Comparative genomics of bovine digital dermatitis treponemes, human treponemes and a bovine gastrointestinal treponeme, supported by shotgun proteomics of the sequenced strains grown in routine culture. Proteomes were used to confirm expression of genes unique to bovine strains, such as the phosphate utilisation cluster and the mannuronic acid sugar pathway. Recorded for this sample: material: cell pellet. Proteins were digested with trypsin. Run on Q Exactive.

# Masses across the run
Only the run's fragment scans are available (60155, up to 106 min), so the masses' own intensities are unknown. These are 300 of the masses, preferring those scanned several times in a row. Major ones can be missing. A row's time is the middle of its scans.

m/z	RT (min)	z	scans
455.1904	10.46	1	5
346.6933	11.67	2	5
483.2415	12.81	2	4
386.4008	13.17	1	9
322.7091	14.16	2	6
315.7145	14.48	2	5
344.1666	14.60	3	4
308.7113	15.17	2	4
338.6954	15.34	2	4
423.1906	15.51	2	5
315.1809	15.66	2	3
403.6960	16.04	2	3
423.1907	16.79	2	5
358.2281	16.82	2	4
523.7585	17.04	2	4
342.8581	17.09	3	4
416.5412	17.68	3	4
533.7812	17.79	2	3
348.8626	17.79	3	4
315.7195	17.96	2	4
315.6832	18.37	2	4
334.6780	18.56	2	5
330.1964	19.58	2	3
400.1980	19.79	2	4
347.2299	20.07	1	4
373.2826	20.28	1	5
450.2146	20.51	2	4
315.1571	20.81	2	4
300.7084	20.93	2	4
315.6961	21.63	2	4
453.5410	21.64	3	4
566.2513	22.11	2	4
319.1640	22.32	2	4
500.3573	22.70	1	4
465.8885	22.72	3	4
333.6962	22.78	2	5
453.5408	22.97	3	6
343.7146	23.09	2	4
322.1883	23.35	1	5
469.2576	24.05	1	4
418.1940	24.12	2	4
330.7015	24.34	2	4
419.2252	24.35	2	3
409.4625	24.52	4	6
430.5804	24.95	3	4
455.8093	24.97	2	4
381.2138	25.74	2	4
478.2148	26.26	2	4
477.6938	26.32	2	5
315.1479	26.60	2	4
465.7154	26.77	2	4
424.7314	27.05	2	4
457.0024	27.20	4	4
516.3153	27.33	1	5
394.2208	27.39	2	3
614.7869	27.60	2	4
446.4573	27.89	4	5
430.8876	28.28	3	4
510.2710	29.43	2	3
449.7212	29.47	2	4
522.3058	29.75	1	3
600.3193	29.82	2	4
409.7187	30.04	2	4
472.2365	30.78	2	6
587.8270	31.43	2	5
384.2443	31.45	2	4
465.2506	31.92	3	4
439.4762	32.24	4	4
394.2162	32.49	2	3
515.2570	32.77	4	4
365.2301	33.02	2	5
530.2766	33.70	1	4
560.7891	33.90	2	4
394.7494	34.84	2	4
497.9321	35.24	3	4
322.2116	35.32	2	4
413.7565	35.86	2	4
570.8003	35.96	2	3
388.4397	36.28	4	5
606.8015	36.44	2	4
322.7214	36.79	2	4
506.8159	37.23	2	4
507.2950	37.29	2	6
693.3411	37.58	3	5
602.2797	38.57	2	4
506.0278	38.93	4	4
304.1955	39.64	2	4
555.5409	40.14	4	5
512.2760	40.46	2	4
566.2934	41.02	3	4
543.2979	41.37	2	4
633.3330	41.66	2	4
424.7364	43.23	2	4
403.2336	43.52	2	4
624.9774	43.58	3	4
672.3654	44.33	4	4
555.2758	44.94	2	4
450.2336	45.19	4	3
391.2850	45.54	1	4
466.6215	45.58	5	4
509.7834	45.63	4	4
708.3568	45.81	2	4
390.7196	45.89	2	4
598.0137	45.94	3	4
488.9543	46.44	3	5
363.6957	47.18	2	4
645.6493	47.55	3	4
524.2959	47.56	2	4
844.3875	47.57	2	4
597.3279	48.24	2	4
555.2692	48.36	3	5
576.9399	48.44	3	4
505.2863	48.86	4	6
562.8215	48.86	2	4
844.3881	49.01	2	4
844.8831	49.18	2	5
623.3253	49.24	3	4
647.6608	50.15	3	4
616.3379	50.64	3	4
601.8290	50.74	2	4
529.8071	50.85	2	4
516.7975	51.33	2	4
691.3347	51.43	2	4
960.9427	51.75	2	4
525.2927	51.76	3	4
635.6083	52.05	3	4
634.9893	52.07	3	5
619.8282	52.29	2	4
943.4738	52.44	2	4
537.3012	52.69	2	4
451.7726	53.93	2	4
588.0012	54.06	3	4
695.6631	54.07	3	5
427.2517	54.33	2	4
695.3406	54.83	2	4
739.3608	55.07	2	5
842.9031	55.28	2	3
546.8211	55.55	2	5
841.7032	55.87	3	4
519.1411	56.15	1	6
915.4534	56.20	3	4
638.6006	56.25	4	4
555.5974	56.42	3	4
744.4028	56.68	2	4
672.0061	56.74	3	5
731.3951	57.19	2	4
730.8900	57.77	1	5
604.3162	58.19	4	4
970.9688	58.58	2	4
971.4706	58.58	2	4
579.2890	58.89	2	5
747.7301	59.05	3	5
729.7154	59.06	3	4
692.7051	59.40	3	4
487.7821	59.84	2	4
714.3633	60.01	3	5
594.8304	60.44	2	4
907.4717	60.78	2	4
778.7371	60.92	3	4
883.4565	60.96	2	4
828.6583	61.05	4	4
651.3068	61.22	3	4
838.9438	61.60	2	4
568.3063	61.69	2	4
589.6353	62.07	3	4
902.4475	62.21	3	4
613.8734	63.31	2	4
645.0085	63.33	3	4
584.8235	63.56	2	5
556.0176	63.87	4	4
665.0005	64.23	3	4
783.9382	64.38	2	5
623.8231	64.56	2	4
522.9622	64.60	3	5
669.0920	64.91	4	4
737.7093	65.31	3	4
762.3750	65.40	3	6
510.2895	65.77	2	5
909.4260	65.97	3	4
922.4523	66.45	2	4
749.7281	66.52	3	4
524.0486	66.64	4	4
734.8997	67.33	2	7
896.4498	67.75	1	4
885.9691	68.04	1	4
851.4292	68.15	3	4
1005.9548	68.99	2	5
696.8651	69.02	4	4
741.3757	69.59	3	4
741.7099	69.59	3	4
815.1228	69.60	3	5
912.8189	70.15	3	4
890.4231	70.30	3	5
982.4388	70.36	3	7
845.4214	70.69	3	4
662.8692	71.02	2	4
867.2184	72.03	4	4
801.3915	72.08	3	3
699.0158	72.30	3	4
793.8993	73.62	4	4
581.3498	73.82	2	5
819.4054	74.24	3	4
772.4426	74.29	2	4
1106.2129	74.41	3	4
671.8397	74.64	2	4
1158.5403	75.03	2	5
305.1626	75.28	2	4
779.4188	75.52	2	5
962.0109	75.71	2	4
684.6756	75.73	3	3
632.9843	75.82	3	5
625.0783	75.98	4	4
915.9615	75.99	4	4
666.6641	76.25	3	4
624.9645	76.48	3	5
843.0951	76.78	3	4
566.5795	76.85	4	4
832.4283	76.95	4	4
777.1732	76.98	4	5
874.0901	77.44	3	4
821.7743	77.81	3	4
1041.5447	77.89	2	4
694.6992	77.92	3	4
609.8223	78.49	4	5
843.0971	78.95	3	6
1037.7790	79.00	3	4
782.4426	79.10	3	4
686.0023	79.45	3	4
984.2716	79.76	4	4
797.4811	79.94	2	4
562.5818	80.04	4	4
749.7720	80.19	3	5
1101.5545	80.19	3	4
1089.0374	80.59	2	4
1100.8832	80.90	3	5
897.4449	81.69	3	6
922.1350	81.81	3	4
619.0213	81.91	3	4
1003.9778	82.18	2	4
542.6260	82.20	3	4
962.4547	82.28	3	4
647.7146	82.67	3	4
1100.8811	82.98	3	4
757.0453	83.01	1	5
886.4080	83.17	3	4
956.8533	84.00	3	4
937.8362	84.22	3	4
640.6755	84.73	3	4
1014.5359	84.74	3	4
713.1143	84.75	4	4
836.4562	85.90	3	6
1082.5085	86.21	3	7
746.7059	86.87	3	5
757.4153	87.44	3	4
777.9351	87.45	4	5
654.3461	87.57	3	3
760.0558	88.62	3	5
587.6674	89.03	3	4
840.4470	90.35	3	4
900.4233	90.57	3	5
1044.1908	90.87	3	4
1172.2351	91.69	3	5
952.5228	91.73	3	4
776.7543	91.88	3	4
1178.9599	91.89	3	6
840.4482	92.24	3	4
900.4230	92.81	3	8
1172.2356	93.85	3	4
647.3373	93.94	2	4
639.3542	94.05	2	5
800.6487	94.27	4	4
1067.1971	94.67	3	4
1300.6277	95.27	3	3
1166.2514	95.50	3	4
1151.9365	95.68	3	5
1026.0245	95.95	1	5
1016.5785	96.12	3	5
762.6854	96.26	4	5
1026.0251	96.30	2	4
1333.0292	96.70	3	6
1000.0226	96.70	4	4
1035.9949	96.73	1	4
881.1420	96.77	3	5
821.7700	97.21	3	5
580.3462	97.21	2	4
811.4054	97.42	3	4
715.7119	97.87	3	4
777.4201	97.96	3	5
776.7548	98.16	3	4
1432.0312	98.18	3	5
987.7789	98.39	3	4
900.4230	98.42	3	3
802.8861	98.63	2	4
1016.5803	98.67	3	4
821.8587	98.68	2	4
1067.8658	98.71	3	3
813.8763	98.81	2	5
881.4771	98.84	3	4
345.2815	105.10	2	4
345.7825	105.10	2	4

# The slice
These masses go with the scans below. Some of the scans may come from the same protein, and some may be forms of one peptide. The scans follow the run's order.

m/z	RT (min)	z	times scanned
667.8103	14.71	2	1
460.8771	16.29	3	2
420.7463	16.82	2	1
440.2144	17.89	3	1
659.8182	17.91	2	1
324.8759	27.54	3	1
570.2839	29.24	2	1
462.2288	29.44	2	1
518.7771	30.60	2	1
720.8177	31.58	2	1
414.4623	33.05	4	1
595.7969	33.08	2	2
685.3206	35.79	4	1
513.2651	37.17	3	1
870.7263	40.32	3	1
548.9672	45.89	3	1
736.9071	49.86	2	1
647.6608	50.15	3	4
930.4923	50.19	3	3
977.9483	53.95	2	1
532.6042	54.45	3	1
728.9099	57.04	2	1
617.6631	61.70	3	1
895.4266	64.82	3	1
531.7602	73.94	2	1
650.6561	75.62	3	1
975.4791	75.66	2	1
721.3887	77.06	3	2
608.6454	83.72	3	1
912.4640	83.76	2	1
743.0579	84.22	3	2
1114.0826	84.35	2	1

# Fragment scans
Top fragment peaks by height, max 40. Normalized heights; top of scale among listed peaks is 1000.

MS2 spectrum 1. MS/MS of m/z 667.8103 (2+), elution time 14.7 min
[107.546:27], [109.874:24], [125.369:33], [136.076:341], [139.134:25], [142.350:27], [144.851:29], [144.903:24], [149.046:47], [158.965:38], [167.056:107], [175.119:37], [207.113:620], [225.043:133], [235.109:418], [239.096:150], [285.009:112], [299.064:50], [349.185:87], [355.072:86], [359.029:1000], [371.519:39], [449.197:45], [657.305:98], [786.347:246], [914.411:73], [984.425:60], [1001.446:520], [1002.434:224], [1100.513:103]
Candidates, best first:
1. AYVSQENGHSSR, confident
Protein: DUF4349 domain-containing protein (FUT82_05665, A0A0B7GXD1, Treponema phagedenis)
Peak annotations: 207.11 -> a2 | 1001.45 -> y9 | 235.11 -> b2 | 136.08 -> immonium Y | 786.35 -> y7 | 1100.51 -> y10 | 657.31 -> y6 | 349.19 -> y3 | 914.41 -> y8 | 984.43 -> y9-17 | 449.20 -> y8-17^2 | 175.12 -> y1

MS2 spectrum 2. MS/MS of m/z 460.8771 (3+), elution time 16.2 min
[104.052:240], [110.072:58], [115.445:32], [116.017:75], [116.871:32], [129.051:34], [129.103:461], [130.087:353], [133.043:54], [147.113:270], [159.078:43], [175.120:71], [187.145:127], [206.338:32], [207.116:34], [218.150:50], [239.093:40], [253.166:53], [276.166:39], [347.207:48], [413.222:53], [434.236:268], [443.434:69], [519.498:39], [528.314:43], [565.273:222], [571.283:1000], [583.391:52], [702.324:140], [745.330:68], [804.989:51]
Candidates, best first:
1. RAQGC[Carbamidomethyl]DGAMSATR, confident
Protein: Nicotinate phosphoribosyltransferase (pncB, A0A0B7H075, Treponema phagedenis)
Peak annotations: 434.24 -> y4 | 104.05 -> immonium M | 565.27 -> y5 | 175.12 -> y1 | 133.04 -> immonium C(cam) | 413.22 -> b4 | 347.21 -> y3 | 276.17 -> y2 | 207.12 -> b4^2

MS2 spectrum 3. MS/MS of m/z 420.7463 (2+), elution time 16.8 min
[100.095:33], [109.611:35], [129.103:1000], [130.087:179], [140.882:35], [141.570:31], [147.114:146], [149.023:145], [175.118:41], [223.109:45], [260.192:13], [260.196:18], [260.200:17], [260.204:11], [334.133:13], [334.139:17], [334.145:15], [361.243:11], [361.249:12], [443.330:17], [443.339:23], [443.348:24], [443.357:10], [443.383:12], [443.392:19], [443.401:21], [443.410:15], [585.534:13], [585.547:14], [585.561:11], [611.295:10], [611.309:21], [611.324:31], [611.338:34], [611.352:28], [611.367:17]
Candidates, best first:
1. TKSYTLK, leaning
Protein: Lipoprotein (HMPREF9195_01319, A0AA87NMA6, Treponema medium), if the peptide is right
Peak annotations: 129.10 -> y1-18 | 130.09 -> y1-17 | 147.11 -> y1 | 611.34 -> y5 | 260.20 -> y2 | 361.24 -> y3

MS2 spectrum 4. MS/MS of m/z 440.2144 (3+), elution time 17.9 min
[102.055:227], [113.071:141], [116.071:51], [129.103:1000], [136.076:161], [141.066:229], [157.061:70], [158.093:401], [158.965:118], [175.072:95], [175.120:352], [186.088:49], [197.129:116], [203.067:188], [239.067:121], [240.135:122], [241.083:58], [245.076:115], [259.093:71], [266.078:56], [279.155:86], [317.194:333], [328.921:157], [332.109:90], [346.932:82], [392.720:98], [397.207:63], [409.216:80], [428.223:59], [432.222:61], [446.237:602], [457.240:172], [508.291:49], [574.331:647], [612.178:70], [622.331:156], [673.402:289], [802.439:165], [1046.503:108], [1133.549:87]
Candidates, best first:
1. NASDEEVKEAAR, confident
Protein: ABC transporter ATP-binding protein (FUT82_03055, A0A0B7GZ12, Treponema phagedenis)
Peak annotations: 574.33 -> y5 | 446.24 -> y4 | 158.09 -> a2 | 175.12 -> y1 | 317.19 -> y3 | 673.40 -> y6 | 102.06 -> immonium E | 203.07 -> internal-SD | 457.24 -> y8-18^2 | 802.44 -> y7 | 245.08 -> internal-DE | 1046.50 -> y9 | 392.72 -> y7-18^2 | 175.07 -> internal-SD-28 | 332.11 -> internal-SDE | 1133.55 -> y10 | 279.16 -> y5-17^2 | 259.09 -> internal-EE | 428.22 -> y4-18 | 241.08 -> internal-EE-18 | 186.09 -> b2

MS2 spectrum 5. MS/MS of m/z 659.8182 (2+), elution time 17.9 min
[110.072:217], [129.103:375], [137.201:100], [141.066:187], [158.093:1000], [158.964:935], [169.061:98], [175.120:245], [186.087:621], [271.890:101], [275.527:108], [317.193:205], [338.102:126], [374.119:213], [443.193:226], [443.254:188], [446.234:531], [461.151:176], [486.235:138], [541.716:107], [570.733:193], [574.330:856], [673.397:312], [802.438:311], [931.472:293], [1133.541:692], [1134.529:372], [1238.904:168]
The same neutral mass as scan 4, at another charge and at about the same time. The peaks in common include that scan's b2, y1, y3, y4, y5, y6, y7 and y10.
Candidates, best first:
1. NASDEEVKEAAR, confident
Protein: ABC transporter ATP-binding protein (FUT82_03055, A0A0B7GZ12, Treponema phagedenis)
Peak annotations: 158.09 -> a2 | 574.33 -> y5 | 1133.54 -> y10 | 186.09 -> b2 | 446.23 -> y4 | 673.40 -> y6 | 802.44 -> y7 | 931.47 -> y8 | 175.12 -> y1 | 374.12 -> internal-DEE | 317.19 -> y3 | 461.15 -> internal-SDEE | 169.06 -> b2-17

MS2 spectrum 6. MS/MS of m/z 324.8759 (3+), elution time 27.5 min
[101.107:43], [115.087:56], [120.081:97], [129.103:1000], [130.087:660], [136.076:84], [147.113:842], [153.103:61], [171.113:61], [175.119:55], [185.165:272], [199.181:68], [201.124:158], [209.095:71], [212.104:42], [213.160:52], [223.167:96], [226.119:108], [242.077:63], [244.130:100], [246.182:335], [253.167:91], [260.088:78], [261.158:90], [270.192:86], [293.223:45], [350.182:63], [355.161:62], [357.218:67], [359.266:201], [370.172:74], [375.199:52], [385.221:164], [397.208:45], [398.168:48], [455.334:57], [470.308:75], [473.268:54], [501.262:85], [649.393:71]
Candidates, best first:
1. IKDGSLLVK, confident
Protein: Nicotinate phosphoribosyltransferase (pncB, A0A0B7H075, Treponema phagedenis)
Peak annotations: 129.10 -> y1-18 | 147.11 -> y1 | 130.09 -> y1-17 | 246.18 -> y2 | 359.27 -> y3 | 501.26 -> b5 | 260.09 -> internal-DGS | 242.08 -> internal-DGS-18 | 397.21 -> b4-17 | 101.11 -> immonium K

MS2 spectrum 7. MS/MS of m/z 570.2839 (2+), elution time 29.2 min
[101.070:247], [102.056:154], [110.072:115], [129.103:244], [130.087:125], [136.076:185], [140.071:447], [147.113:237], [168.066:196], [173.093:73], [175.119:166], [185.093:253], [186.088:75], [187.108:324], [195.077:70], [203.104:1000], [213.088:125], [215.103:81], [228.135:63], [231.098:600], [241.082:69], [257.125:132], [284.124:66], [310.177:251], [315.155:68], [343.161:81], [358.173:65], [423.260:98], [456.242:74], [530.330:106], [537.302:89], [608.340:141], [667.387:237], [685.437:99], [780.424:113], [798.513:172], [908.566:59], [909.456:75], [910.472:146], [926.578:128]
Candidates, best first:
1. TEETAANLYK, confident
Protein: ABC transporter ATP-binding protein (FUT82_03055, A0A0B7GZ12, Treponema phagedenis)
Peak annotations: 203.10 -> a2 | 231.10 -> b2 | 310.18 -> y2 | 129.10 -> y1-18 | 147.11 -> y1 | 136.08 -> immonium Y | 102.06 -> immonium E | 608.34 -> y5 | 257.13 -> internal-AAN | 213.09 -> b2-18 | 130.09 -> y1-17 | 780.42 -> y7 | 423.26 -> y3 | 537.30 -> y4 | 909.46 -> y8 | 186.09 -> internal-AN | 173.09 -> internal-TA | 358.17 -> internal-TAAN | 228.14 -> internal-NL
Probable second peptide in the scan: DVQIVRPVSK [z=2] - 215.10 -> b2 | 343.16 -> b3 | 456.24 -> b4 | 685.44 -> y6 | 926.58 -> y8

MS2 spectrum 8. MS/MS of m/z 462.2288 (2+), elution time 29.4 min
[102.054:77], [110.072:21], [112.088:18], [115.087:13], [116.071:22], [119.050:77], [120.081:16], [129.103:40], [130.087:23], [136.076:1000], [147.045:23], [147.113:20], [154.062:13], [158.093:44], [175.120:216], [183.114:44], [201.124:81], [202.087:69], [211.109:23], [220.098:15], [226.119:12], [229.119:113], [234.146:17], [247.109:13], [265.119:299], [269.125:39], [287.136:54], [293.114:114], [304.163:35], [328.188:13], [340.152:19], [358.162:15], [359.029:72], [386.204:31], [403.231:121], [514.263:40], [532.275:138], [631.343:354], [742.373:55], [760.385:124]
Candidates, best first:
1. YEVEVER, confident
Protein: Biotin/lipoyl-binding protein (gcdC, A0A0B7GRN3, Treponema phagedenis)
Peak annotations: 136.08 -> immonium Y | 631.34 -> y5 | 265.12 -> a2 | 175.12 -> y1 | 532.28 -> y4 | 760.39 -> y6 | 403.23 -> y3 | 293.11 -> b2 | 229.12 -> internal-EV | 201.12 -> internal-EV-28 | 102.05 -> immonium E | 742.37 -> y6-18 | 287.14 -> y2-17 | 158.09 -> y1-17 | 514.26 -> y4-18 | 304.16 -> y2 | 386.20 -> y3-17 | 211.11 -> internal-EV-18 | 340.15 -> internal-EVE-18 | 112.09 -> immonium R-17 | 358.16 -> internal-EVE | 328.19 -> internal-VEV

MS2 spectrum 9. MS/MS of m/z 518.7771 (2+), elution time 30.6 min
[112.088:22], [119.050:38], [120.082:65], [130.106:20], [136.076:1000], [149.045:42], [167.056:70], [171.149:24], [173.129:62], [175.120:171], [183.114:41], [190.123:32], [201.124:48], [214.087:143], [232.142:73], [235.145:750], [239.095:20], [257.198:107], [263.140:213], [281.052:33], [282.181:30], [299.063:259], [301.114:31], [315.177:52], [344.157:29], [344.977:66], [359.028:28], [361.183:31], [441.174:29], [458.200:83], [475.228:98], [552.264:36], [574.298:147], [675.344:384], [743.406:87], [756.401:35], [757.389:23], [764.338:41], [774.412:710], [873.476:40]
Candidates, best first:
1. YVVTVNGER, confident
Protein: Biotin/lipoyl-binding protein (gcdC, A0A0B7GRN3, Treponema phagedenis)
Peak annotations: 136.08 -> immonium Y | 235.15 -> a2 | 774.41 -> y7 | 675.34 -> y6 | 263.14 -> b2 | 175.12 -> y1 | 574.30 -> y5 | 475.23 -> y4 | 458.20 -> y4-17 | 173.13 -> internal-VT-28 | 201.12 -> internal-VT | 183.11 -> internal-VT-18 | 873.48 -> y8 | 756.40 -> y7-18 | 361.18 -> y3 | 301.11 -> internal-NGE | 344.16 -> y3-17 | 757.39 -> y7-17 | 112.09 -> immonium R-17

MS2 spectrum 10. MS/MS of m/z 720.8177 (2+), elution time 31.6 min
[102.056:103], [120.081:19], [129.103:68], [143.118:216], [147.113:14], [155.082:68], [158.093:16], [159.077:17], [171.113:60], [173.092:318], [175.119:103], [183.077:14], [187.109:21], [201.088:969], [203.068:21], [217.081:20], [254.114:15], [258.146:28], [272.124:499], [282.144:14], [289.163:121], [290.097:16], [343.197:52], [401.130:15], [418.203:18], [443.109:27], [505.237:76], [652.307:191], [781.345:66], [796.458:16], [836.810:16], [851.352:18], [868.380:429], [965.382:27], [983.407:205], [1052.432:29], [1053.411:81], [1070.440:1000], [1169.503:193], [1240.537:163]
Candidates, best first:
1. AEAVSDSEFSENR, confident
Protein: DUF4349 domain-containing protein (FUT82_05665, A0A0B7GXD1, Treponema phagedenis)
Peak annotations: 1070.44 -> y9 | 201.09 -> b2 | 272.12 -> b3 | 868.38 -> y7 | 173.09 -> a2 | 143.12 -> internal-AV-28 | 983.41 -> y8 | 1169.50 -> y10 | 652.31 -> y5 | 1240.54 -> y11 | 289.16 -> y2 | 175.12 -> y1 | 102.06 -> immonium E | 1053.41 -> y9-17 | 505.24 -> y4 | 781.35 -> y6 | 171.11 -> internal-AV | 1052.43 -> y9-18 | 258.15 -> internal-AVS | 203.07 -> internal-SD | 187.11 -> internal-VS | 217.08 -> internal-SE | 120.08 -> immonium F | 851.35 -> y7-17 | 418.20 -> y3 | 158.09 -> y1-17 | 290.10 -> internal-SDS | 254.11 -> b3-18 | 183.08 -> b2-18

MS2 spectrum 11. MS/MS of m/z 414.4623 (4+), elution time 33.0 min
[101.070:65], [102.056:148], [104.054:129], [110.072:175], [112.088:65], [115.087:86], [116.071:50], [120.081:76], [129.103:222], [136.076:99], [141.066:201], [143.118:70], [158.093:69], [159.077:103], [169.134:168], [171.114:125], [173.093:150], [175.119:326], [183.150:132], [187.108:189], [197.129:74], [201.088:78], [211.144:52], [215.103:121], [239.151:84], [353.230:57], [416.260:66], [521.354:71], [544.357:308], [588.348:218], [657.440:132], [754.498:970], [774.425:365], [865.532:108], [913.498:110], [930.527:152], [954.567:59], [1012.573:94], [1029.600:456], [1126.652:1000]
Candidates, best first:
1. MAEQLEHLDPTSKR, tentative
Protein: Nicotinate phosphoribosyltransferase (pncB, A0A0B7H075, Treponema phagedenis), if the peptide is right
Peak annotations: 175.12 -> y1 | 588.35 -> y5 | 110.07 -> immonium H | 102.06 -> immonium E | 104.05 -> immonium M | 158.09 -> y1-17 | 112.09 -> immonium R-17 | 101.07 -> immonium Q
Probable second peptide in the scan: ADVAEPIKQLR [z=3] - 416.26 -> y3 | 544.36 -> y4 | 657.44 -> y5 | 754.50 -> y6 | 954.57 -> y8

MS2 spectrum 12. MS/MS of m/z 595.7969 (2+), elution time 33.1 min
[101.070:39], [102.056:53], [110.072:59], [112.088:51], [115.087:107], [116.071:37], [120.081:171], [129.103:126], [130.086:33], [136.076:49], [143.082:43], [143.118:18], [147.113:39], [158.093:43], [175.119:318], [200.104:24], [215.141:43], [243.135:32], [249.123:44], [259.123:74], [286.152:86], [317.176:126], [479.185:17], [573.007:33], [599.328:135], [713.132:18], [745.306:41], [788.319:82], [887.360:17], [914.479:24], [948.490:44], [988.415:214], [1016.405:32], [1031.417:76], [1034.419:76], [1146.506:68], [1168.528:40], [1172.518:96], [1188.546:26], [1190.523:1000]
Candidates, best first:
1. FEDSLPAQQR, leaning
Protein: PrsW family intramembrane metalloprotease (FUT82_00635, A0A0B7GYW8, Treponema phagedenis), if the peptide is right
Peak annotations: 175.12 -> y1 | 120.08 -> immonium F | 599.33 -> y5 | 286.15 -> y2-17 | 102.06 -> immonium E | 112.09 -> immonium R-17 | 249.12 -> a2 | 158.09 -> y1-17 | 101.07 -> immonium Q | 914.48 -> y8 | 479.19 -> b4

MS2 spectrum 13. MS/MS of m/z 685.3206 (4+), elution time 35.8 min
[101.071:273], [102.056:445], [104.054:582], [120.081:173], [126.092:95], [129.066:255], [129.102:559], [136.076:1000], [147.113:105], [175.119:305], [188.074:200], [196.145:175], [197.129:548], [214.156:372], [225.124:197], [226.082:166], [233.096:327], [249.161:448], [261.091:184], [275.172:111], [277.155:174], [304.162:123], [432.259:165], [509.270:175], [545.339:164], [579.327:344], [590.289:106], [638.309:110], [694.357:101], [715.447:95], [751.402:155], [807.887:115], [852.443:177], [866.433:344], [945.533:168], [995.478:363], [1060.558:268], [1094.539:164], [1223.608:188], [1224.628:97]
Candidates, best first:
1. MEGKPNQSAMAQNENLETADFERK, fairly confident
Protein: DUF4349 domain-containing protein (FUT82_05665, A0A0B7GXD1, Treponema phagedenis)
Peak annotations: 104.05 -> immonium M | 129.10 -> y1-18 | 102.06 -> immonium E | 995.48 -> y8 | 579.33 -> y4 | 866.43 -> y7 | 233.10 -> a2 | 101.07 -> immonium Q | 261.09 -> b2 | 120.08 -> immonium F | 432.26 -> y3 | 147.11 -> y1 | 694.36 -> y5

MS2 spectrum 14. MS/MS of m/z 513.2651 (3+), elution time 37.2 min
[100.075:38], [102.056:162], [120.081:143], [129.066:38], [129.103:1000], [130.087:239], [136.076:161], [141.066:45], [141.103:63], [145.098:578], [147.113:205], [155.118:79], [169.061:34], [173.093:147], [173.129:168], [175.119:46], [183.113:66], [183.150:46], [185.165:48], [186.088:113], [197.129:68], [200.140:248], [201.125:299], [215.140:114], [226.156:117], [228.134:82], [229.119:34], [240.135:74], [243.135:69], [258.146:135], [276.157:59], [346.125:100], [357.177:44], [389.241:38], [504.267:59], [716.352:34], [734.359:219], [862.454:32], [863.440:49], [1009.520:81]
Candidates, best first:
1. TANIEFKTEDIEK, confident
Protein: DUF4349 domain-containing protein (FUT82_05665, A0A0B7GXD1, Treponema phagedenis)
Peak annotations: 129.10 -> y1-18 | 145.10 -> a2 | 130.09 -> y1-17 | 734.36 -> y6 | 147.11 -> y1 | 102.06 -> immonium E | 173.09 -> b2 | 120.08 -> immonium F | 258.15 -> y2-18 | 346.13 -> internal-TED | 1009.52 -> y8 | 276.16 -> y2 | 504.27 -> y4 | 357.18 -> internal-NIE | 389.24 -> y3 | 716.35 -> y6-18 | 862.45 -> y7

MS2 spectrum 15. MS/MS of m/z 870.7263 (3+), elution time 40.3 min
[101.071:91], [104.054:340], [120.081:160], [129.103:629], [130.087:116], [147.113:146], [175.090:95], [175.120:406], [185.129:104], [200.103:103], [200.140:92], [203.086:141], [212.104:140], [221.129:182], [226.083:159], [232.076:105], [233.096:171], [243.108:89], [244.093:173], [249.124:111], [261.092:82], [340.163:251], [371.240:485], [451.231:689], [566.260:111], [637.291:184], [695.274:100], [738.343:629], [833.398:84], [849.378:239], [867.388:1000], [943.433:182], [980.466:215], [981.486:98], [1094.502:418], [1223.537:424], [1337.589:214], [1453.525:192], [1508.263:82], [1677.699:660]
Relative to scan 13, the neutral mass is about 128.10 Da lighter. Shared peaks include scan 13's b2. Shifted by that mass: that scan's y4 to 451.23 (y3 here), y5 to 566.26 (y4 here), y7 to 738.34 (y6 here), y8 to 867.39 (y7 here).
Candidates, best first:
1. MEGKPNQSAMAQNENLETADFER, confident
Protein: DUF4349 domain-containing protein (FUT82_05665, A0A0B7GXD1, Treponema phagedenis)
Peak annotations: 867.39 -> y7 | 451.23 -> y3 | 738.34 -> y6 | 1223.54 -> y10 | 1094.50 -> y9 | 175.12 -> y1 | 104.05 -> immonium M | 340.16 -> internal-PNQ | 849.38 -> y7-18 | 980.47 -> y8 | 1337.59 -> y11 | 637.29 -> y5 | 943.43 -> b9 | 244.09 -> internal-NE | 233.10 -> a2 | 120.08 -> immonium F | 226.08 -> internal-NE-18 | 203.09 -> internal-AM | 212.10 -> internal-PN | 566.26 -> y4 | 200.10 -> internal-AQ | 175.09 -> internal-AM-28 | 101.07 -> immonium Q | 243.11 -> internal-NQ | 261.09 -> b2

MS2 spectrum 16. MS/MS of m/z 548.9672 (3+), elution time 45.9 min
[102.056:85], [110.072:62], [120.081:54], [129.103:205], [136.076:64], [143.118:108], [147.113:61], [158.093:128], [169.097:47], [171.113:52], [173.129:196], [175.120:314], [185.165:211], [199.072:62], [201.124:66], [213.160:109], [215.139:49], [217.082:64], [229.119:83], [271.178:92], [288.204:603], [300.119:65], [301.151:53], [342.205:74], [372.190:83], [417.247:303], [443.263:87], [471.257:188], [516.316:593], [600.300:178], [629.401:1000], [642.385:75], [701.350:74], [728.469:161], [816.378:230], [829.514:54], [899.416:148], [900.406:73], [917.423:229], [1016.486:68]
Candidates, best first:
1. KGDAVETDTVLVEIR, confident
Protein: Biotin/lipoyl-binding protein (gcdC, A0A0B7GRN3, Treponema phagedenis)
Peak annotations: 629.40 -> y5 | 288.20 -> y2 | 516.32 -> y4 | 175.12 -> y1 | 417.25 -> y3 | 816.38 -> b8 | 917.42 -> b9 | 185.17 -> internal-VL-28 | 173.13 -> internal-TV-28 | 471.26 -> b5 | 600.30 -> b6 | 728.47 -> y6 | 899.42 -> b9-18 | 158.09 -> y1-17 | 213.16 -> internal-VL | 143.12 -> internal-AV-28 | 271.18 -> y2-17 | 443.26 -> a5 | 102.06 -> immonium E | 372.19 -> b4 | 229.12 -> internal-VE | 342.21 -> internal-LVE | 701.35 -> b7 | 900.41 -> b9-17 | 1016.49 -> b10 | 201.12 -> internal-TV | 217.08 -> internal-TD | 199.07 -> internal-TD-18 | 829.51 -> y7 | 301.15 -> b3 | 171.11 -> internal-AV | 169.10 -> b2-17

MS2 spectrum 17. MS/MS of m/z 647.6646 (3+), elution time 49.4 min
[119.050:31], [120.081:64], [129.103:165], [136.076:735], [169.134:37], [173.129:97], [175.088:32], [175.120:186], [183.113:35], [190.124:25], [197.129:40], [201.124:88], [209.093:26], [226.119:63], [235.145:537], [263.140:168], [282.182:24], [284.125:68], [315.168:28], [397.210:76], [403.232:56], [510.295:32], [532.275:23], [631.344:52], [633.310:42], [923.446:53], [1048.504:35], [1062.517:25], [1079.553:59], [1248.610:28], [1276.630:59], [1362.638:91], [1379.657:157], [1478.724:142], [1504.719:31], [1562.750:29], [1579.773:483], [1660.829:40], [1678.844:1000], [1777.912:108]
Relative to scan 9, this peptide measures about 904.43 Da heavier. Recurring here: scan 9's b2 and y1. Moved by the same mass: scan 9's y4 to 1379.66 (y11 here), y5 to 1478.72 (y12 here), y6 to 1579.77 (y13 here), y7 to 1678.84 (y14 here), y8 to 1777.91 (y15 here).
Candidates, best first:
1. YVVTVNGERYEVEVER, confident
Protein: Biotin/lipoyl-binding protein (gcdC, A0A0B7GRN3, Treponema phagedenis)
Peak annotations: 1678.84 -> y14 | 136.08 -> immonium Y | 235.15 -> a2 | 1579.77 -> y13 | 175.12 -> y1 | 263.14 -> b2 | 1379.66 -> y11 | 1478.72 -> y12 | 1777.91 -> y15 | 173.13 -> internal-VT-28 | 1362.64 -> y11-17 | 201.12 -> internal-VT | 1079.55 -> y8 | 403.23 -> y3 | 923.45 -> y7 | 631.34 -> y5 | 633.31 -> y10^2 | 1660.83 -> y14-18 | 183.11 -> internal-VT-18 | 1562.75 -> y13-17 | 315.17 -> internal-TVN | 1062.52 -> y8-17 | 532.28 -> y4

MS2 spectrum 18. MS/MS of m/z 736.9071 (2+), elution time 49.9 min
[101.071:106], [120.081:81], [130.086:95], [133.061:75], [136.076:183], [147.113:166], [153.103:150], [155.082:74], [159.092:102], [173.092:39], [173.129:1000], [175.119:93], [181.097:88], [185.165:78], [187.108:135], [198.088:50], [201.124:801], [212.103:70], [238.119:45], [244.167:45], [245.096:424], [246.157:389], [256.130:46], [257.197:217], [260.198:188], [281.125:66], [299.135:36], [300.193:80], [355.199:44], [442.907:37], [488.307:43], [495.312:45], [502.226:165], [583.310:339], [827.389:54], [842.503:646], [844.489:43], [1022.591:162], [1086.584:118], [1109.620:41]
Candidates, best first:
1. TVVSPM[Oxidation]PGTVLDIK, confident
Protein: Biotin/lipoyl-binding protein (gcdC, A0A0B7GRN3, Treponema phagedenis)
Peak annotations: 173.13 -> a2 | 201.12 -> b2 | 842.50 -> y8 | 245.10 -> internal-PM[Oxidation] | 583.31 -> internal-PGTVLD | 260.20 -> y2 | 147.11 -> y1 | 1022.59 -> y10-64 | 187.11 -> internal-VS | 1086.58 -> y10 | 130.09 -> y1-17 | 300.19 -> b3 | 155.08 -> internal-PG | 256.13 -> internal-PGT | 238.12 -> internal-PGT-18 | 355.20 -> internal-PGTV | 488.31 -> y4 | 1109.62 -> y11-64

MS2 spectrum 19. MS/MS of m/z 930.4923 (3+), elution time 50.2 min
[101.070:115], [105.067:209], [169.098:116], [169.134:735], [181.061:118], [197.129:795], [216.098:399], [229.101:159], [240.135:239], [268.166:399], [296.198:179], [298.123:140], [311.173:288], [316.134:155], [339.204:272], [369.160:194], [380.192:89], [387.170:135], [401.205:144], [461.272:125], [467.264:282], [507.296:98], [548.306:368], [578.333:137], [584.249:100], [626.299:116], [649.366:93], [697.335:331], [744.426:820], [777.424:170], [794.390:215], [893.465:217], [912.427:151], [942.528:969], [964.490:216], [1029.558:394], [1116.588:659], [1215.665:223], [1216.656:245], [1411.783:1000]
Candidates, best first:
1. SQPMSAPAAAPVAAQPVVSSPTPVSSGGLK, fairly confident
Protein: Biotin/lipoyl-binding protein (gcdC, A0A0B7GRN3, Treponema phagedenis)
Peak annotations: 1411.78 -> y15 | 942.53 -> y10 | 744.43 -> y8 | 197.13 -> internal-PV | 169.13 -> internal-PV-28 | 1116.59 -> y12 | 216.10 -> b2 | 268.17 -> internal-APV | 1029.56 -> y11 | 548.31 -> y6 | 311.17 -> internal-APAA | 467.26 -> internal-PVAAQ | 339.20 -> internal-AAPV | 240.14 -> internal-APA | 1215.67 -> y13 | 296.20 -> internal-PVV | 229.10 -> internal-PM | 316.13 -> internal-PMS | 912.43 -> b10 | 298.12 -> internal-PMS-18 | 387.17 -> internal-PMSA | 461.27 -> y5 | 169.10 -> internal-AP | 584.25 -> b6-18 | 507.30 -> internal-PAAAPV

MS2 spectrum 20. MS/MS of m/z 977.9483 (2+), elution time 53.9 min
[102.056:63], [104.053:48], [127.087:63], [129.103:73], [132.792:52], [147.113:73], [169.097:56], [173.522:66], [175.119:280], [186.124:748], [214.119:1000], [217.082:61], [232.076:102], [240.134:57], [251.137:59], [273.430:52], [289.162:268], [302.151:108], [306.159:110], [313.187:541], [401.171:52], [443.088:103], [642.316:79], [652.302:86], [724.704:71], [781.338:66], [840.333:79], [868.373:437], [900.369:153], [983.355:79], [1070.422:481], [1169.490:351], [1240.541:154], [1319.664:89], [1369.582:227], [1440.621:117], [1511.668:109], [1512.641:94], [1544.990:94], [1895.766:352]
Relative to scan 10, this peptide measures about 514.26 Da heavier. Shared peaks include that scan's y1, y2, y5, y6, y7, y9, y10 and y11.
Candidates, best first:
1. NVVMAAEAVSDSEFSENR, confident
Protein: DUF4349 domain-containing protein (FUT82_05665, A0A0B7GXD1, Treponema phagedenis)
Peak annotations: 214.12 -> b2 | 186.12 -> a2 | 313.19 -> b3 | 1070.42 -> y9 | 868.37 -> y7 | 1169.49 -> y10 | 175.12 -> y1 | 289.16 -> y2 | 1369.58 -> y12 | 1240.54 -> y11 | 1440.62 -> y13 | 1511.67 -> y14 | 302.15 -> internal-VMA | 652.30 -> y5 | 781.34 -> y6 | 102.06 -> immonium E | 217.08 -> internal-SE | 401.17 -> y3-17 | 104.05 -> immonium M

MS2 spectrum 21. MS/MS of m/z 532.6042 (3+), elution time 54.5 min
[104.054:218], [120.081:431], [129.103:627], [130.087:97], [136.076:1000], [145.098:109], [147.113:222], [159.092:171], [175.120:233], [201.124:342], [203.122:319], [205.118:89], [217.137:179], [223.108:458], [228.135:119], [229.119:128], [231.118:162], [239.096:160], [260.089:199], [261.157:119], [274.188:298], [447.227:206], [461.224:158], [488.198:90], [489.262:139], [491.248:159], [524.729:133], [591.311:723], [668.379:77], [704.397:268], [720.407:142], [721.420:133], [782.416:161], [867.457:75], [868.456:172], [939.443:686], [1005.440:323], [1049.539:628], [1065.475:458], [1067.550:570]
Candidates, best first:
1. LDSGDIQYLSTEVR, fairly confident
Protein: Nicotinate phosphoribosyltransferase (pncB, A0A0B7H075, Treponema phagedenis)
Peak annotations: 136.08 -> immonium Y | 591.31 -> y5 | 201.12 -> a2 | 274.19 -> y2 | 704.40 -> y6 | 175.12 -> y1 | 260.09 -> internal-DSG | 489.26 -> y8-18^2 | 229.12 -> b2 | 488.20 -> b5 | 867.46 -> y7

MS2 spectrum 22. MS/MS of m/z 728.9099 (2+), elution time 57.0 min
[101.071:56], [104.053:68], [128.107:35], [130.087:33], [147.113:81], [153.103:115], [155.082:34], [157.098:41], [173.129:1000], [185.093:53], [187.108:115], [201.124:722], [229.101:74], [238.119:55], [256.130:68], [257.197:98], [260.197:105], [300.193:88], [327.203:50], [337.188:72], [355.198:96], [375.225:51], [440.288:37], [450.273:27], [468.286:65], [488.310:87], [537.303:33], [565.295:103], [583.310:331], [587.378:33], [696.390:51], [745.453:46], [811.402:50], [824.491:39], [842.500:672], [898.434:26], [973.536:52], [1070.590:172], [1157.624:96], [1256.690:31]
Against scan 18, the neutral mass is about 15.99 Da lighter. Shared peaks include that scan's b2, b3, y1, y2, y4 and y8. Shifted by that mass: that scan's y10 to 1070.59.
Candidates, best first:
1. TVVSPMPGTVLDIK, confident
Protein: Biotin/lipoyl-binding protein (gcdC, A0A0B7GRN3, Treponema phagedenis)
Peak annotations: 173.13 -> a2 | 201.12 -> b2 | 842.50 -> y8 | 583.31 -> internal-PGTVLD | 1070.59 -> y10 | 187.11 -> internal-VS | 260.20 -> y2 | 355.20 -> internal-PGTV | 1157.62 -> y11 | 300.19 -> b3 | 488.31 -> y4 | 147.11 -> y1 | 229.10 -> internal-PM | 256.13 -> internal-PGT | 104.05 -> immonium M | 468.29 -> internal-PGTVL | 238.12 -> internal-PGT-18 | 185.09 -> internal-SP | 973.54 -> y9 | 375.23 -> y3 | 745.45 -> y7 | 157.10 -> internal-SP-28 | 824.49 -> y8-18 | 155.08 -> internal-PG | 130.09 -> y1-17 | 587.38 -> y5 | 1256.69 -> y12

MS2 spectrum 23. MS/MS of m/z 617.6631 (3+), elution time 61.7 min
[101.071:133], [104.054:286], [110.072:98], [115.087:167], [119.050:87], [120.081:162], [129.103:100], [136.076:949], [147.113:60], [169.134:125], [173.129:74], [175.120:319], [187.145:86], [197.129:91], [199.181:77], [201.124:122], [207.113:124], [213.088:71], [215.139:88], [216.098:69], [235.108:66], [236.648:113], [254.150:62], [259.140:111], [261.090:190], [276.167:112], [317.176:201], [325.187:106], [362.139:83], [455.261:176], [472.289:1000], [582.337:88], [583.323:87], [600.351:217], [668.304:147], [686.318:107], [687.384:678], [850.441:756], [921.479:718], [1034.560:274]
Candidates, best first:
1. AAMETLSIIAYSQPVTR, confident
Protein: SMC-Scp complex subunit ScpB (scpB, A0A0B7GU06, Treponema phagedenis)
Peak annotations: 472.29 -> y4 | 136.08 -> immonium Y | 850.44 -> y7 | 921.48 -> y8 | 687.38 -> y6 | 175.12 -> y1 | 104.05 -> immonium M | 1034.56 -> y9 | 600.35 -> y5 | 261.09 -> internal-ME | 455.26 -> y4-17 | 115.09 -> a2 | 101.07 -> immonium Q | 169.13 -> internal-PV-28 | 207.11 -> internal-AY-28 | 201.12 -> internal-LS | 236.65 -> y4^2 | 276.17 -> y2 | 259.14 -> y2-17 | 686.32 -> b7-18 | 325.19 -> internal-QPV | 197.13 -> internal-PV | 215.14 -> internal-TL | 582.34 -> y5-18 | 583.32 -> y5-17 | 187.15 -> internal-TL-28 | 362.14 -> internal-MET | 173.13 -> internal-LS-28 | 216.10 -> internal-SQ | 235.11 -> internal-AY

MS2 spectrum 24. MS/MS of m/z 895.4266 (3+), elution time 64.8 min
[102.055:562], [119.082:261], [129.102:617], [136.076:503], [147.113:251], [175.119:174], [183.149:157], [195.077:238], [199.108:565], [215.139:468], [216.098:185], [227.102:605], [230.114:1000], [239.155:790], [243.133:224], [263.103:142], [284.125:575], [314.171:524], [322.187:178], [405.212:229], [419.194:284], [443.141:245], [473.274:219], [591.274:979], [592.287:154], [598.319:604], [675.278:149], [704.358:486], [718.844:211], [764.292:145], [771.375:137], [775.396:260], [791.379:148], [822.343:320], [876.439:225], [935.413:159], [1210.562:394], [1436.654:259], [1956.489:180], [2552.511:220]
Candidates, best first:
1. LANC[Carbamidomethyl]TDFIEALPEGYNTAIGENGSK, fairly confident
Protein: ABC transporter ATP-binding protein (FUT82_03055, A0A0B7GZ12, Treponema phagedenis)
Peak annotations: 591.27 -> y6 | 129.10 -> y1-18 | 284.13 -> internal-PEG | 102.06 -> immonium E | 314.17 -> internal-IEA | 136.08 -> immonium Y | 704.36 -> y7 | 1210.56 -> y12 | 822.34 -> b7 | 775.40 -> y8 | 1436.65 -> y14 | 147.11 -> y1 | 405.21 -> y4 | 876.44 -> y9 | 718.84 -> y14^2 | 935.41 -> b8 | 675.28 -> b6

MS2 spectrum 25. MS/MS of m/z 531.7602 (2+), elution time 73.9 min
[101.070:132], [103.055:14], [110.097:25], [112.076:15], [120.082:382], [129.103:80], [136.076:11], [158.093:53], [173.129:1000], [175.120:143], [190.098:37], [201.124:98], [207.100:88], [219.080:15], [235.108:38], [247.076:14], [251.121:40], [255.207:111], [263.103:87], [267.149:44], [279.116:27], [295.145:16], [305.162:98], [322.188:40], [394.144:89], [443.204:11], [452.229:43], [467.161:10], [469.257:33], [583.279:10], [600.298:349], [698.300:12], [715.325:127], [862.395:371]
Candidates, best first:
1. TVFDMFFR, confident
Protein: Nicotinate phosphoribosyltransferase (pncB, A0A0B7H075, Treponema phagedenis)
Peak annotations: 173.13 -> a2 | 120.08 -> immonium F | 862.40 -> y6 | 600.30 -> y4 | 175.12 -> y1 | 715.33 -> y5 | 201.12 -> b2 | 305.16 -> y2-17 | 394.14 -> internal-FDM | 263.10 -> internal-FD | 158.09 -> y1-17 | 267.15 -> internal-FF-28 | 452.23 -> y3-17 | 251.12 -> internal-MF-28 | 322.19 -> y2 | 235.11 -> internal-FD-28 | 469.26 -> y3 | 279.12 -> internal-MF | 295.15 -> internal-FF | 219.08 -> internal-DM-28 | 247.08 -> internal-DM | 698.30 -> y5-17

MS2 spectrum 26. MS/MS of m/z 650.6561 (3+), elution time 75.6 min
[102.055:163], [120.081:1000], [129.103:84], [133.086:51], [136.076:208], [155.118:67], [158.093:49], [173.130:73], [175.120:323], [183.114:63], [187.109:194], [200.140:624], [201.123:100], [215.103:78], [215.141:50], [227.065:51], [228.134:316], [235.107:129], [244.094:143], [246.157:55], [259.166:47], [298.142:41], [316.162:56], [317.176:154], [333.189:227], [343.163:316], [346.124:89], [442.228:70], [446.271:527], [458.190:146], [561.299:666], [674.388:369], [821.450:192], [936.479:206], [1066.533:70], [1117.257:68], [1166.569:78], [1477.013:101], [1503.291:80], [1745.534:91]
Candidates, best first:
1. NIDVQDVTEDFIDISAR, confident
Protein: DUF4349 domain-containing protein (FUT82_05665, A0A0B7GXD1, Treponema phagedenis)
Peak annotations: 120.08 -> immonium F | 561.30 -> y5 | 200.14 -> a2 | 446.27 -> y4 | 674.39 -> y6 | 175.12 -> y1 | 228.13 -> b2 | 343.16 -> b3 | 333.19 -> y3 | 936.48 -> y8 | 187.11 -> internal-DV-28 | 821.45 -> y7 | 102.06 -> immonium E | 458.19 -> internal-DVQD | 244.09 -> internal-QD | 201.12 -> internal-VT | 346.12 -> internal-TED | 215.10 -> internal-DV | 1166.57 -> y10 | 173.13 -> internal-VT-28 | 442.23 -> b4 | 183.11 -> internal-VT-18 | 316.16 -> y3-17 | 246.16 -> y2 | 158.09 -> y1-17

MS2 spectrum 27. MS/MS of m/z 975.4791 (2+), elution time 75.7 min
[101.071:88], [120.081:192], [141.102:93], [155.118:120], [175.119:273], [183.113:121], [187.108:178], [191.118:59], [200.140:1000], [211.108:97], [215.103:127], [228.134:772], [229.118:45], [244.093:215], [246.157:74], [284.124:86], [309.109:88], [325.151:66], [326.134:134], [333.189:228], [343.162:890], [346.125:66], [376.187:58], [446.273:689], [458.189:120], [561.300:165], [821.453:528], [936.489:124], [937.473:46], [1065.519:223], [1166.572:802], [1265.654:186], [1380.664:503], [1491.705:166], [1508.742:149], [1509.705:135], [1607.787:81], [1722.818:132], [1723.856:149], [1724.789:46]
The same neutral mass as scan 26, in a different charge state and at about the same time. Recurring here: scan 26's y1, y2, y3, y4, y5, y7, y8 and y10.
Candidates, best first:
1. NIDVQDVTEDFIDISAR, confident
Protein: DUF4349 domain-containing protein (FUT82_05665, A0A0B7GXD1, Treponema phagedenis)
Peak annotations: 200.14 -> a2 | 343.16 -> b3 | 1166.57 -> y10 | 228.13 -> b2 | 446.27 -> y4 | 821.45 -> y7 | 1380.66 -> y12 | 175.12 -> y1 | 333.19 -> y3 | 1065.52 -> y9 | 244.09 -> internal-QD | 120.08 -> immonium F | 187.11 -> internal-DV-28 | 1491.71 -> y13-17 | 561.30 -> y5 | 326.13 -> b3-17 | 1722.82 -> y15 | 215.10 -> internal-DV | 936.49 -> y8 | 458.19 -> internal-DVQD | 211.11 -> b2-17 | 101.07 -> immonium Q | 1607.79 -> y14 | 246.16 -> y2 | 325.15 -> b3-18 | 346.13 -> internal-TED | 376.19 -> internal-DFI | 229.12 -> internal-ID

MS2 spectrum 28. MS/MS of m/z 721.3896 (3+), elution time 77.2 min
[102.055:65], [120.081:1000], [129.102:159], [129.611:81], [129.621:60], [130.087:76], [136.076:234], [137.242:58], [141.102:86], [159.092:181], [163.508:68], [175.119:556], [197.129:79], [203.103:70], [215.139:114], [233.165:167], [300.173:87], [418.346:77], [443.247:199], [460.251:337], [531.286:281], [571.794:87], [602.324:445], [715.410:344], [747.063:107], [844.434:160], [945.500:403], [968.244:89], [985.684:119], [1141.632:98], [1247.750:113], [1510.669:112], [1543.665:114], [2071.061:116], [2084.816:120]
Candidates, best first:
1. IPKENFDLFITELAAGVER, fairly confident
Protein: DUF4349 domain-containing protein (FUT82_05665, A0A0B7GXD1, Treponema phagedenis)
Peak annotations: 120.08 -> immonium F | 175.12 -> y1 | 602.32 -> y6 | 945.50 -> y9 | 715.41 -> y7 | 460.25 -> y4 | 531.29 -> y5 | 215.14 -> internal-IT | 197.13 -> internal-IT-18 | 102.06 -> immonium E

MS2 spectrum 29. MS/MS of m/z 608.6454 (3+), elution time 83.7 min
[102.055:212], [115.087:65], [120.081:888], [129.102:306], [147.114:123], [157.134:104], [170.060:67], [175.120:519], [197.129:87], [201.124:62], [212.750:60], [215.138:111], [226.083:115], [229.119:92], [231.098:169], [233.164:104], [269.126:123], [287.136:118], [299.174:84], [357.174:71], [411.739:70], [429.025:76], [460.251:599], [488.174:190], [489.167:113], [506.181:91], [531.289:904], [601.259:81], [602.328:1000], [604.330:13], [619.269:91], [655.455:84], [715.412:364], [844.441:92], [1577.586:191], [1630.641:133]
Against scan 28, this peptide measures about 338.23 Da lighter. Recurring here: scan 28's y1, y4, y5, y6 and y7.
Candidates, best first:
1. ENFDLFITELAAGVER, confident
Protein: DUF4349 domain-containing protein (FUT82_05665, A0A0B7GXD1, Treponema phagedenis)
Peak annotations: 602.33 -> y6 | 531.29 -> y5 | 120.08 -> immonium F | 460.25 -> y4 | 175.12 -> y1 | 715.41 -> y7 | 102.06 -> a1 | 488.17 -> b4-18 | 231.10 -> internal-TE | 287.14 -> y2-17 | 226.08 -> b2-18 | 489.17 -> b4-17 | 215.14 -> internal-IT | 229.12 -> internal-DL | 844.44 -> y8 | 619.27 -> b5 | 506.18 -> b4 | 197.13 -> internal-IT-18 | 299.17 -> internal-AAGV | 601.26 -> b5-18 | 357.17 -> internal-AGVE | 201.12 -> internal-DL-28

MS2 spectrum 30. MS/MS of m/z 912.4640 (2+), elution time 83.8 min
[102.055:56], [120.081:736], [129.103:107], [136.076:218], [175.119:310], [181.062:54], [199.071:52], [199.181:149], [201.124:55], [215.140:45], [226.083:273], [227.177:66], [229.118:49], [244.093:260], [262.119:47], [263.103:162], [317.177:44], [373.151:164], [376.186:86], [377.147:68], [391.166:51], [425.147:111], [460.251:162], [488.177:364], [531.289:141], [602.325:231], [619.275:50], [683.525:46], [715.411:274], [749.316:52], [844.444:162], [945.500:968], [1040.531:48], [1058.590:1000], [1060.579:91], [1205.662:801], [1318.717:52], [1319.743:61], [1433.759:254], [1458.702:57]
The same neutral mass as scan 29, at another charge and at about the same time. The peaks in common include that scan's b5, y1, y4, y5, y6, y7 and y8.
Candidates, best first:
1. ENFDLFITELAAGVER, confident
Protein: DUF4349 domain-containing protein (FUT82_05665, A0A0B7GXD1, Treponema phagedenis)
Peak annotations: 1058.59 -> y10 | 945.50 -> y9 | 1205.66 -> y11 | 120.08 -> immonium F | 488.18 -> b4-18 | 175.12 -> y1 | 715.41 -> y7 | 226.08 -> b2-18 | 244.09 -> b2 | 1433.76 -> y13 | 602.33 -> y6 | 373.15 -> b3-18 | 844.44 -> y8 | 460.25 -> y4 | 263.10 -> internal-FD | 531.29 -> y5 | 376.19 -> internal-FDL | 377.15 -> internal-NFD | 102.06 -> a1 | 201.12 -> internal-DL-28 | 749.32 -> b6-17 | 391.17 -> b3 | 619.28 -> b5 | 229.12 -> internal-DL | 262.12 -> internal-NF | 215.14 -> internal-IT

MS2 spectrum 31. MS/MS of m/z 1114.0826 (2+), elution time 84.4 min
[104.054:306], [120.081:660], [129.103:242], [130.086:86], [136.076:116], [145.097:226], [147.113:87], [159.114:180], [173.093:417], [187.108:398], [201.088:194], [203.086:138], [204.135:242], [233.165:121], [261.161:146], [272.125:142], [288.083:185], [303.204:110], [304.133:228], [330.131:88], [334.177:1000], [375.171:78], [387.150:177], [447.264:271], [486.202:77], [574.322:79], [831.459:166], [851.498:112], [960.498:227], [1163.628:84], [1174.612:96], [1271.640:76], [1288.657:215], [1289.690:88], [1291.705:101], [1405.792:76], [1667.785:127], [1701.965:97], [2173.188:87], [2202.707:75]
Candidates, best first:
1. SVFLIDTYNTLESGIENAIK, confident
Protein: Nicotinate phosphoribosyltransferase (pncB, A0A0B7H075, Treponema phagedenis)
Peak annotations: 334.18 -> b3 | 120.08 -> immonium F | 187.11 -> b2 | 447.26 -> b4 | 129.10 -> y1-18 | 960.50 -> y9 | 1288.66 -> y12 | 159.11 -> a2 | 831.46 -> y8 | 261.16 -> internal-FL | 1667.79 -> y15 | 233.17 -> internal-FL-28 | 136.08 -> immonium Y | 1174.61 -> y11 | 147.11 -> y1 | 130.09 -> y1-17 | 574.32 -> y5 | 1271.64 -> y12-17
Probable second peptide in the scan: TAMAEAEVGDDVYGDDPTVIKLETFAADLVGK [z=3] - 173.09 -> b2 | 204.14 -> y2 | 303.20 -> y3 | 304.13 -> b3 | 375.17 -> b4 | 1163.63 -> y11

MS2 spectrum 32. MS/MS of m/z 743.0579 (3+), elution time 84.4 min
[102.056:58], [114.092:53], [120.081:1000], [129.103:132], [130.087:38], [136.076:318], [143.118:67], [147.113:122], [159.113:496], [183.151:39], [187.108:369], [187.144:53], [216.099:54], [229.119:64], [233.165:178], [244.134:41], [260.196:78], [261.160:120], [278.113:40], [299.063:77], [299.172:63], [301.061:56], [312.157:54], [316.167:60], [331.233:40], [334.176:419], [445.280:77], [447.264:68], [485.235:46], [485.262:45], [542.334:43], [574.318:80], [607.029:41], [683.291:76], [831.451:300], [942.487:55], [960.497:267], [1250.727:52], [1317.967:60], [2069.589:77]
Same neutral mass as scan 31, at another charge and at about the same time. The peaks in common include that scan's b2, b3, b4, y1, y5, y8 and y9.
Candidates, best first:
1. SVFLIDTYNTLESGIENAIK, confident
Protein: Nicotinate phosphoribosyltransferase (pncB, A0A0B7H075, Treponema phagedenis)
Peak annotations: 120.08 -> immonium F | 159.11 -> a2 | 334.18 -> b3 | 187.11 -> b2 | 136.08 -> immonium Y | 831.45 -> y8 | 960.50 -> y9 | 233.17 -> internal-FL-28 | 129.10 -> y1-18 | 147.11 -> y1 | 261.16 -> internal-FL | 574.32 -> y5 | 260.20 -> y2 | 445.28 -> y4 | 447.26 -> b4 | 229.12 -> internal-ID | 299.17 -> internal-NAI | 316.17 -> b3-18 | 102.06 -> immonium E | 942.49 -> y9-18 | 216.10 -> internal-NT | 542.33 -> b5-18 | 331.23 -> y3 | 278.11 -> internal-YN | 130.09 -> y1-17

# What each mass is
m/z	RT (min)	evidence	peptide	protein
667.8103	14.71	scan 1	AYVSQENGHSSR	DUF4349 domain-containing protein (A0A0B7GXD1)
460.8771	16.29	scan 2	RAQGC[Carbamidomethyl]DGAMSATR	pncB
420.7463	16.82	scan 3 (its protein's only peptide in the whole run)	TKSYTLK (uncertain)	Lipoprotein (A0AA87NMA6), if the peptide is right (rests on one peptide)
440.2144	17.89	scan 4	NASDEEVKEAAR	ABC transporter ATP-binding protein (A0A0B7GZ12)
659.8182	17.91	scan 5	NASDEEVKEAAR	ABC transporter ATP-binding protein (A0A0B7GZ12)
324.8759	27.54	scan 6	IKDGSLLVK	pncB
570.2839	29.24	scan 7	TEETAANLYK	ABC transporter ATP-binding protein (A0A0B7GZ12)
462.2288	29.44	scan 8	YEVEVER	gcdC
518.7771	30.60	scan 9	YVVTVNGER	gcdC
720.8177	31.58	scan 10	AEAVSDSEFSENR	DUF4349 domain-containing protein (A0A0B7GXD1)
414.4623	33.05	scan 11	MAEQLEHLDPTSKR (uncertain)	pncB, if the peptide is right
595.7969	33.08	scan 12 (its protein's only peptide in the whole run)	FEDSLPAQQR (uncertain)	PrsW family intramembrane metalloprotease (A0A0B7GYW8), if the peptide is right (rests on one peptide)
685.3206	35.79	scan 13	MEGKPNQSAMAQNENLETADFERK	DUF4349 domain-containing protein (A0A0B7GXD1)
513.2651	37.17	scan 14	TANIEFKTEDIEK	DUF4349 domain-containing protein (A0A0B7GXD1)
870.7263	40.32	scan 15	MEGKPNQSAMAQNENLETADFER	DUF4349 domain-containing protein (A0A0B7GXD1)
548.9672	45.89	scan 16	KGDAVETDTVLVEIR	gcdC
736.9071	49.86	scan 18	TVVSPM[Oxidation]PGTVLDIK	gcdC
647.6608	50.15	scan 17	YVVTVNGERYEVEVER	gcdC
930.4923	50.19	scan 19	SQPMSAPAAAPVAAQPVVSSPTPVSSGGLK	gcdC
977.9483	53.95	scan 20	NVVMAAEAVSDSEFSENR	DUF4349 domain-containing protein (A0A0B7GXD1)
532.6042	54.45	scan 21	LDSGDIQYLSTEVR	pncB
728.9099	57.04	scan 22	TVVSPMPGTVLDIK	gcdC
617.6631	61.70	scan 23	AAMETLSIIAYSQPVTR	scpB
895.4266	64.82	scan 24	LANC[Carbamidomethyl]TDFIEALPEGYNTAIGENGSK	ABC transporter ATP-binding protein (A0A0B7GZ12)
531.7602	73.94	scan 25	TVFDMFFR	pncB
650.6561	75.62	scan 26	NIDVQDVTEDFIDISAR	DUF4349 domain-containing protein (A0A0B7GXD1)
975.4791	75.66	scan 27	NIDVQDVTEDFIDISAR	DUF4349 domain-containing protein (A0A0B7GXD1)
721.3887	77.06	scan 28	IPKENFDLFITELAAGVER	DUF4349 domain-containing protein (A0A0B7GXD1)
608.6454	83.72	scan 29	ENFDLFITELAAGVER	DUF4349 domain-containing protein (A0A0B7GXD1)
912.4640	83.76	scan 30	ENFDLFITELAAGVER	DUF4349 domain-containing protein (A0A0B7GXD1)
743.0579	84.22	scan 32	SVFLIDTYNTLESGIENAIK	pncB
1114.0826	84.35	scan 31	SVFLIDTYNTLESGIENAIK	pncB

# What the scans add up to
- Scans 1, 10, 13, 14, 15, 20, 26, 27, 28, 29 and 30: 9 peptides of DUF4349 domain-containing protein (FUT82_05665, A0A0B7GXD1, Treponema phagedenis). These scans cover residues 26-43, 53-76, 80-92, 106-117, 128-146 and 151-167 of its 307 residues.
- Scans 2, 6, 21, 25, 31 and 32: 5 peptides of Nicotinate phosphoribosyltransferase (pncB, A0A0B7H075, Treponema phagedenis). These scans cover residues 28-35, 157-169, 222-241, 257-270 and 413-421 of its 476 residues. Scan 11 may belong here too.
- Scans 4, 5, 7 and 24: 3 peptides of ABC transporter ATP-binding protein (FUT82_03055, A0A0B7GZ12, Treponema phagedenis). These scans cover residues 214-223 and 430-466 of its 573 residues.
- Scans 8, 9, 16, 17, 18, 19 and 22: 6 peptides of Biotin/lipoyl-binding protein (gcdC, A0A0B7GRN3, Treponema phagedenis). These scans cover residues 3-18, 37-80 and 120-134 of its 134 residues.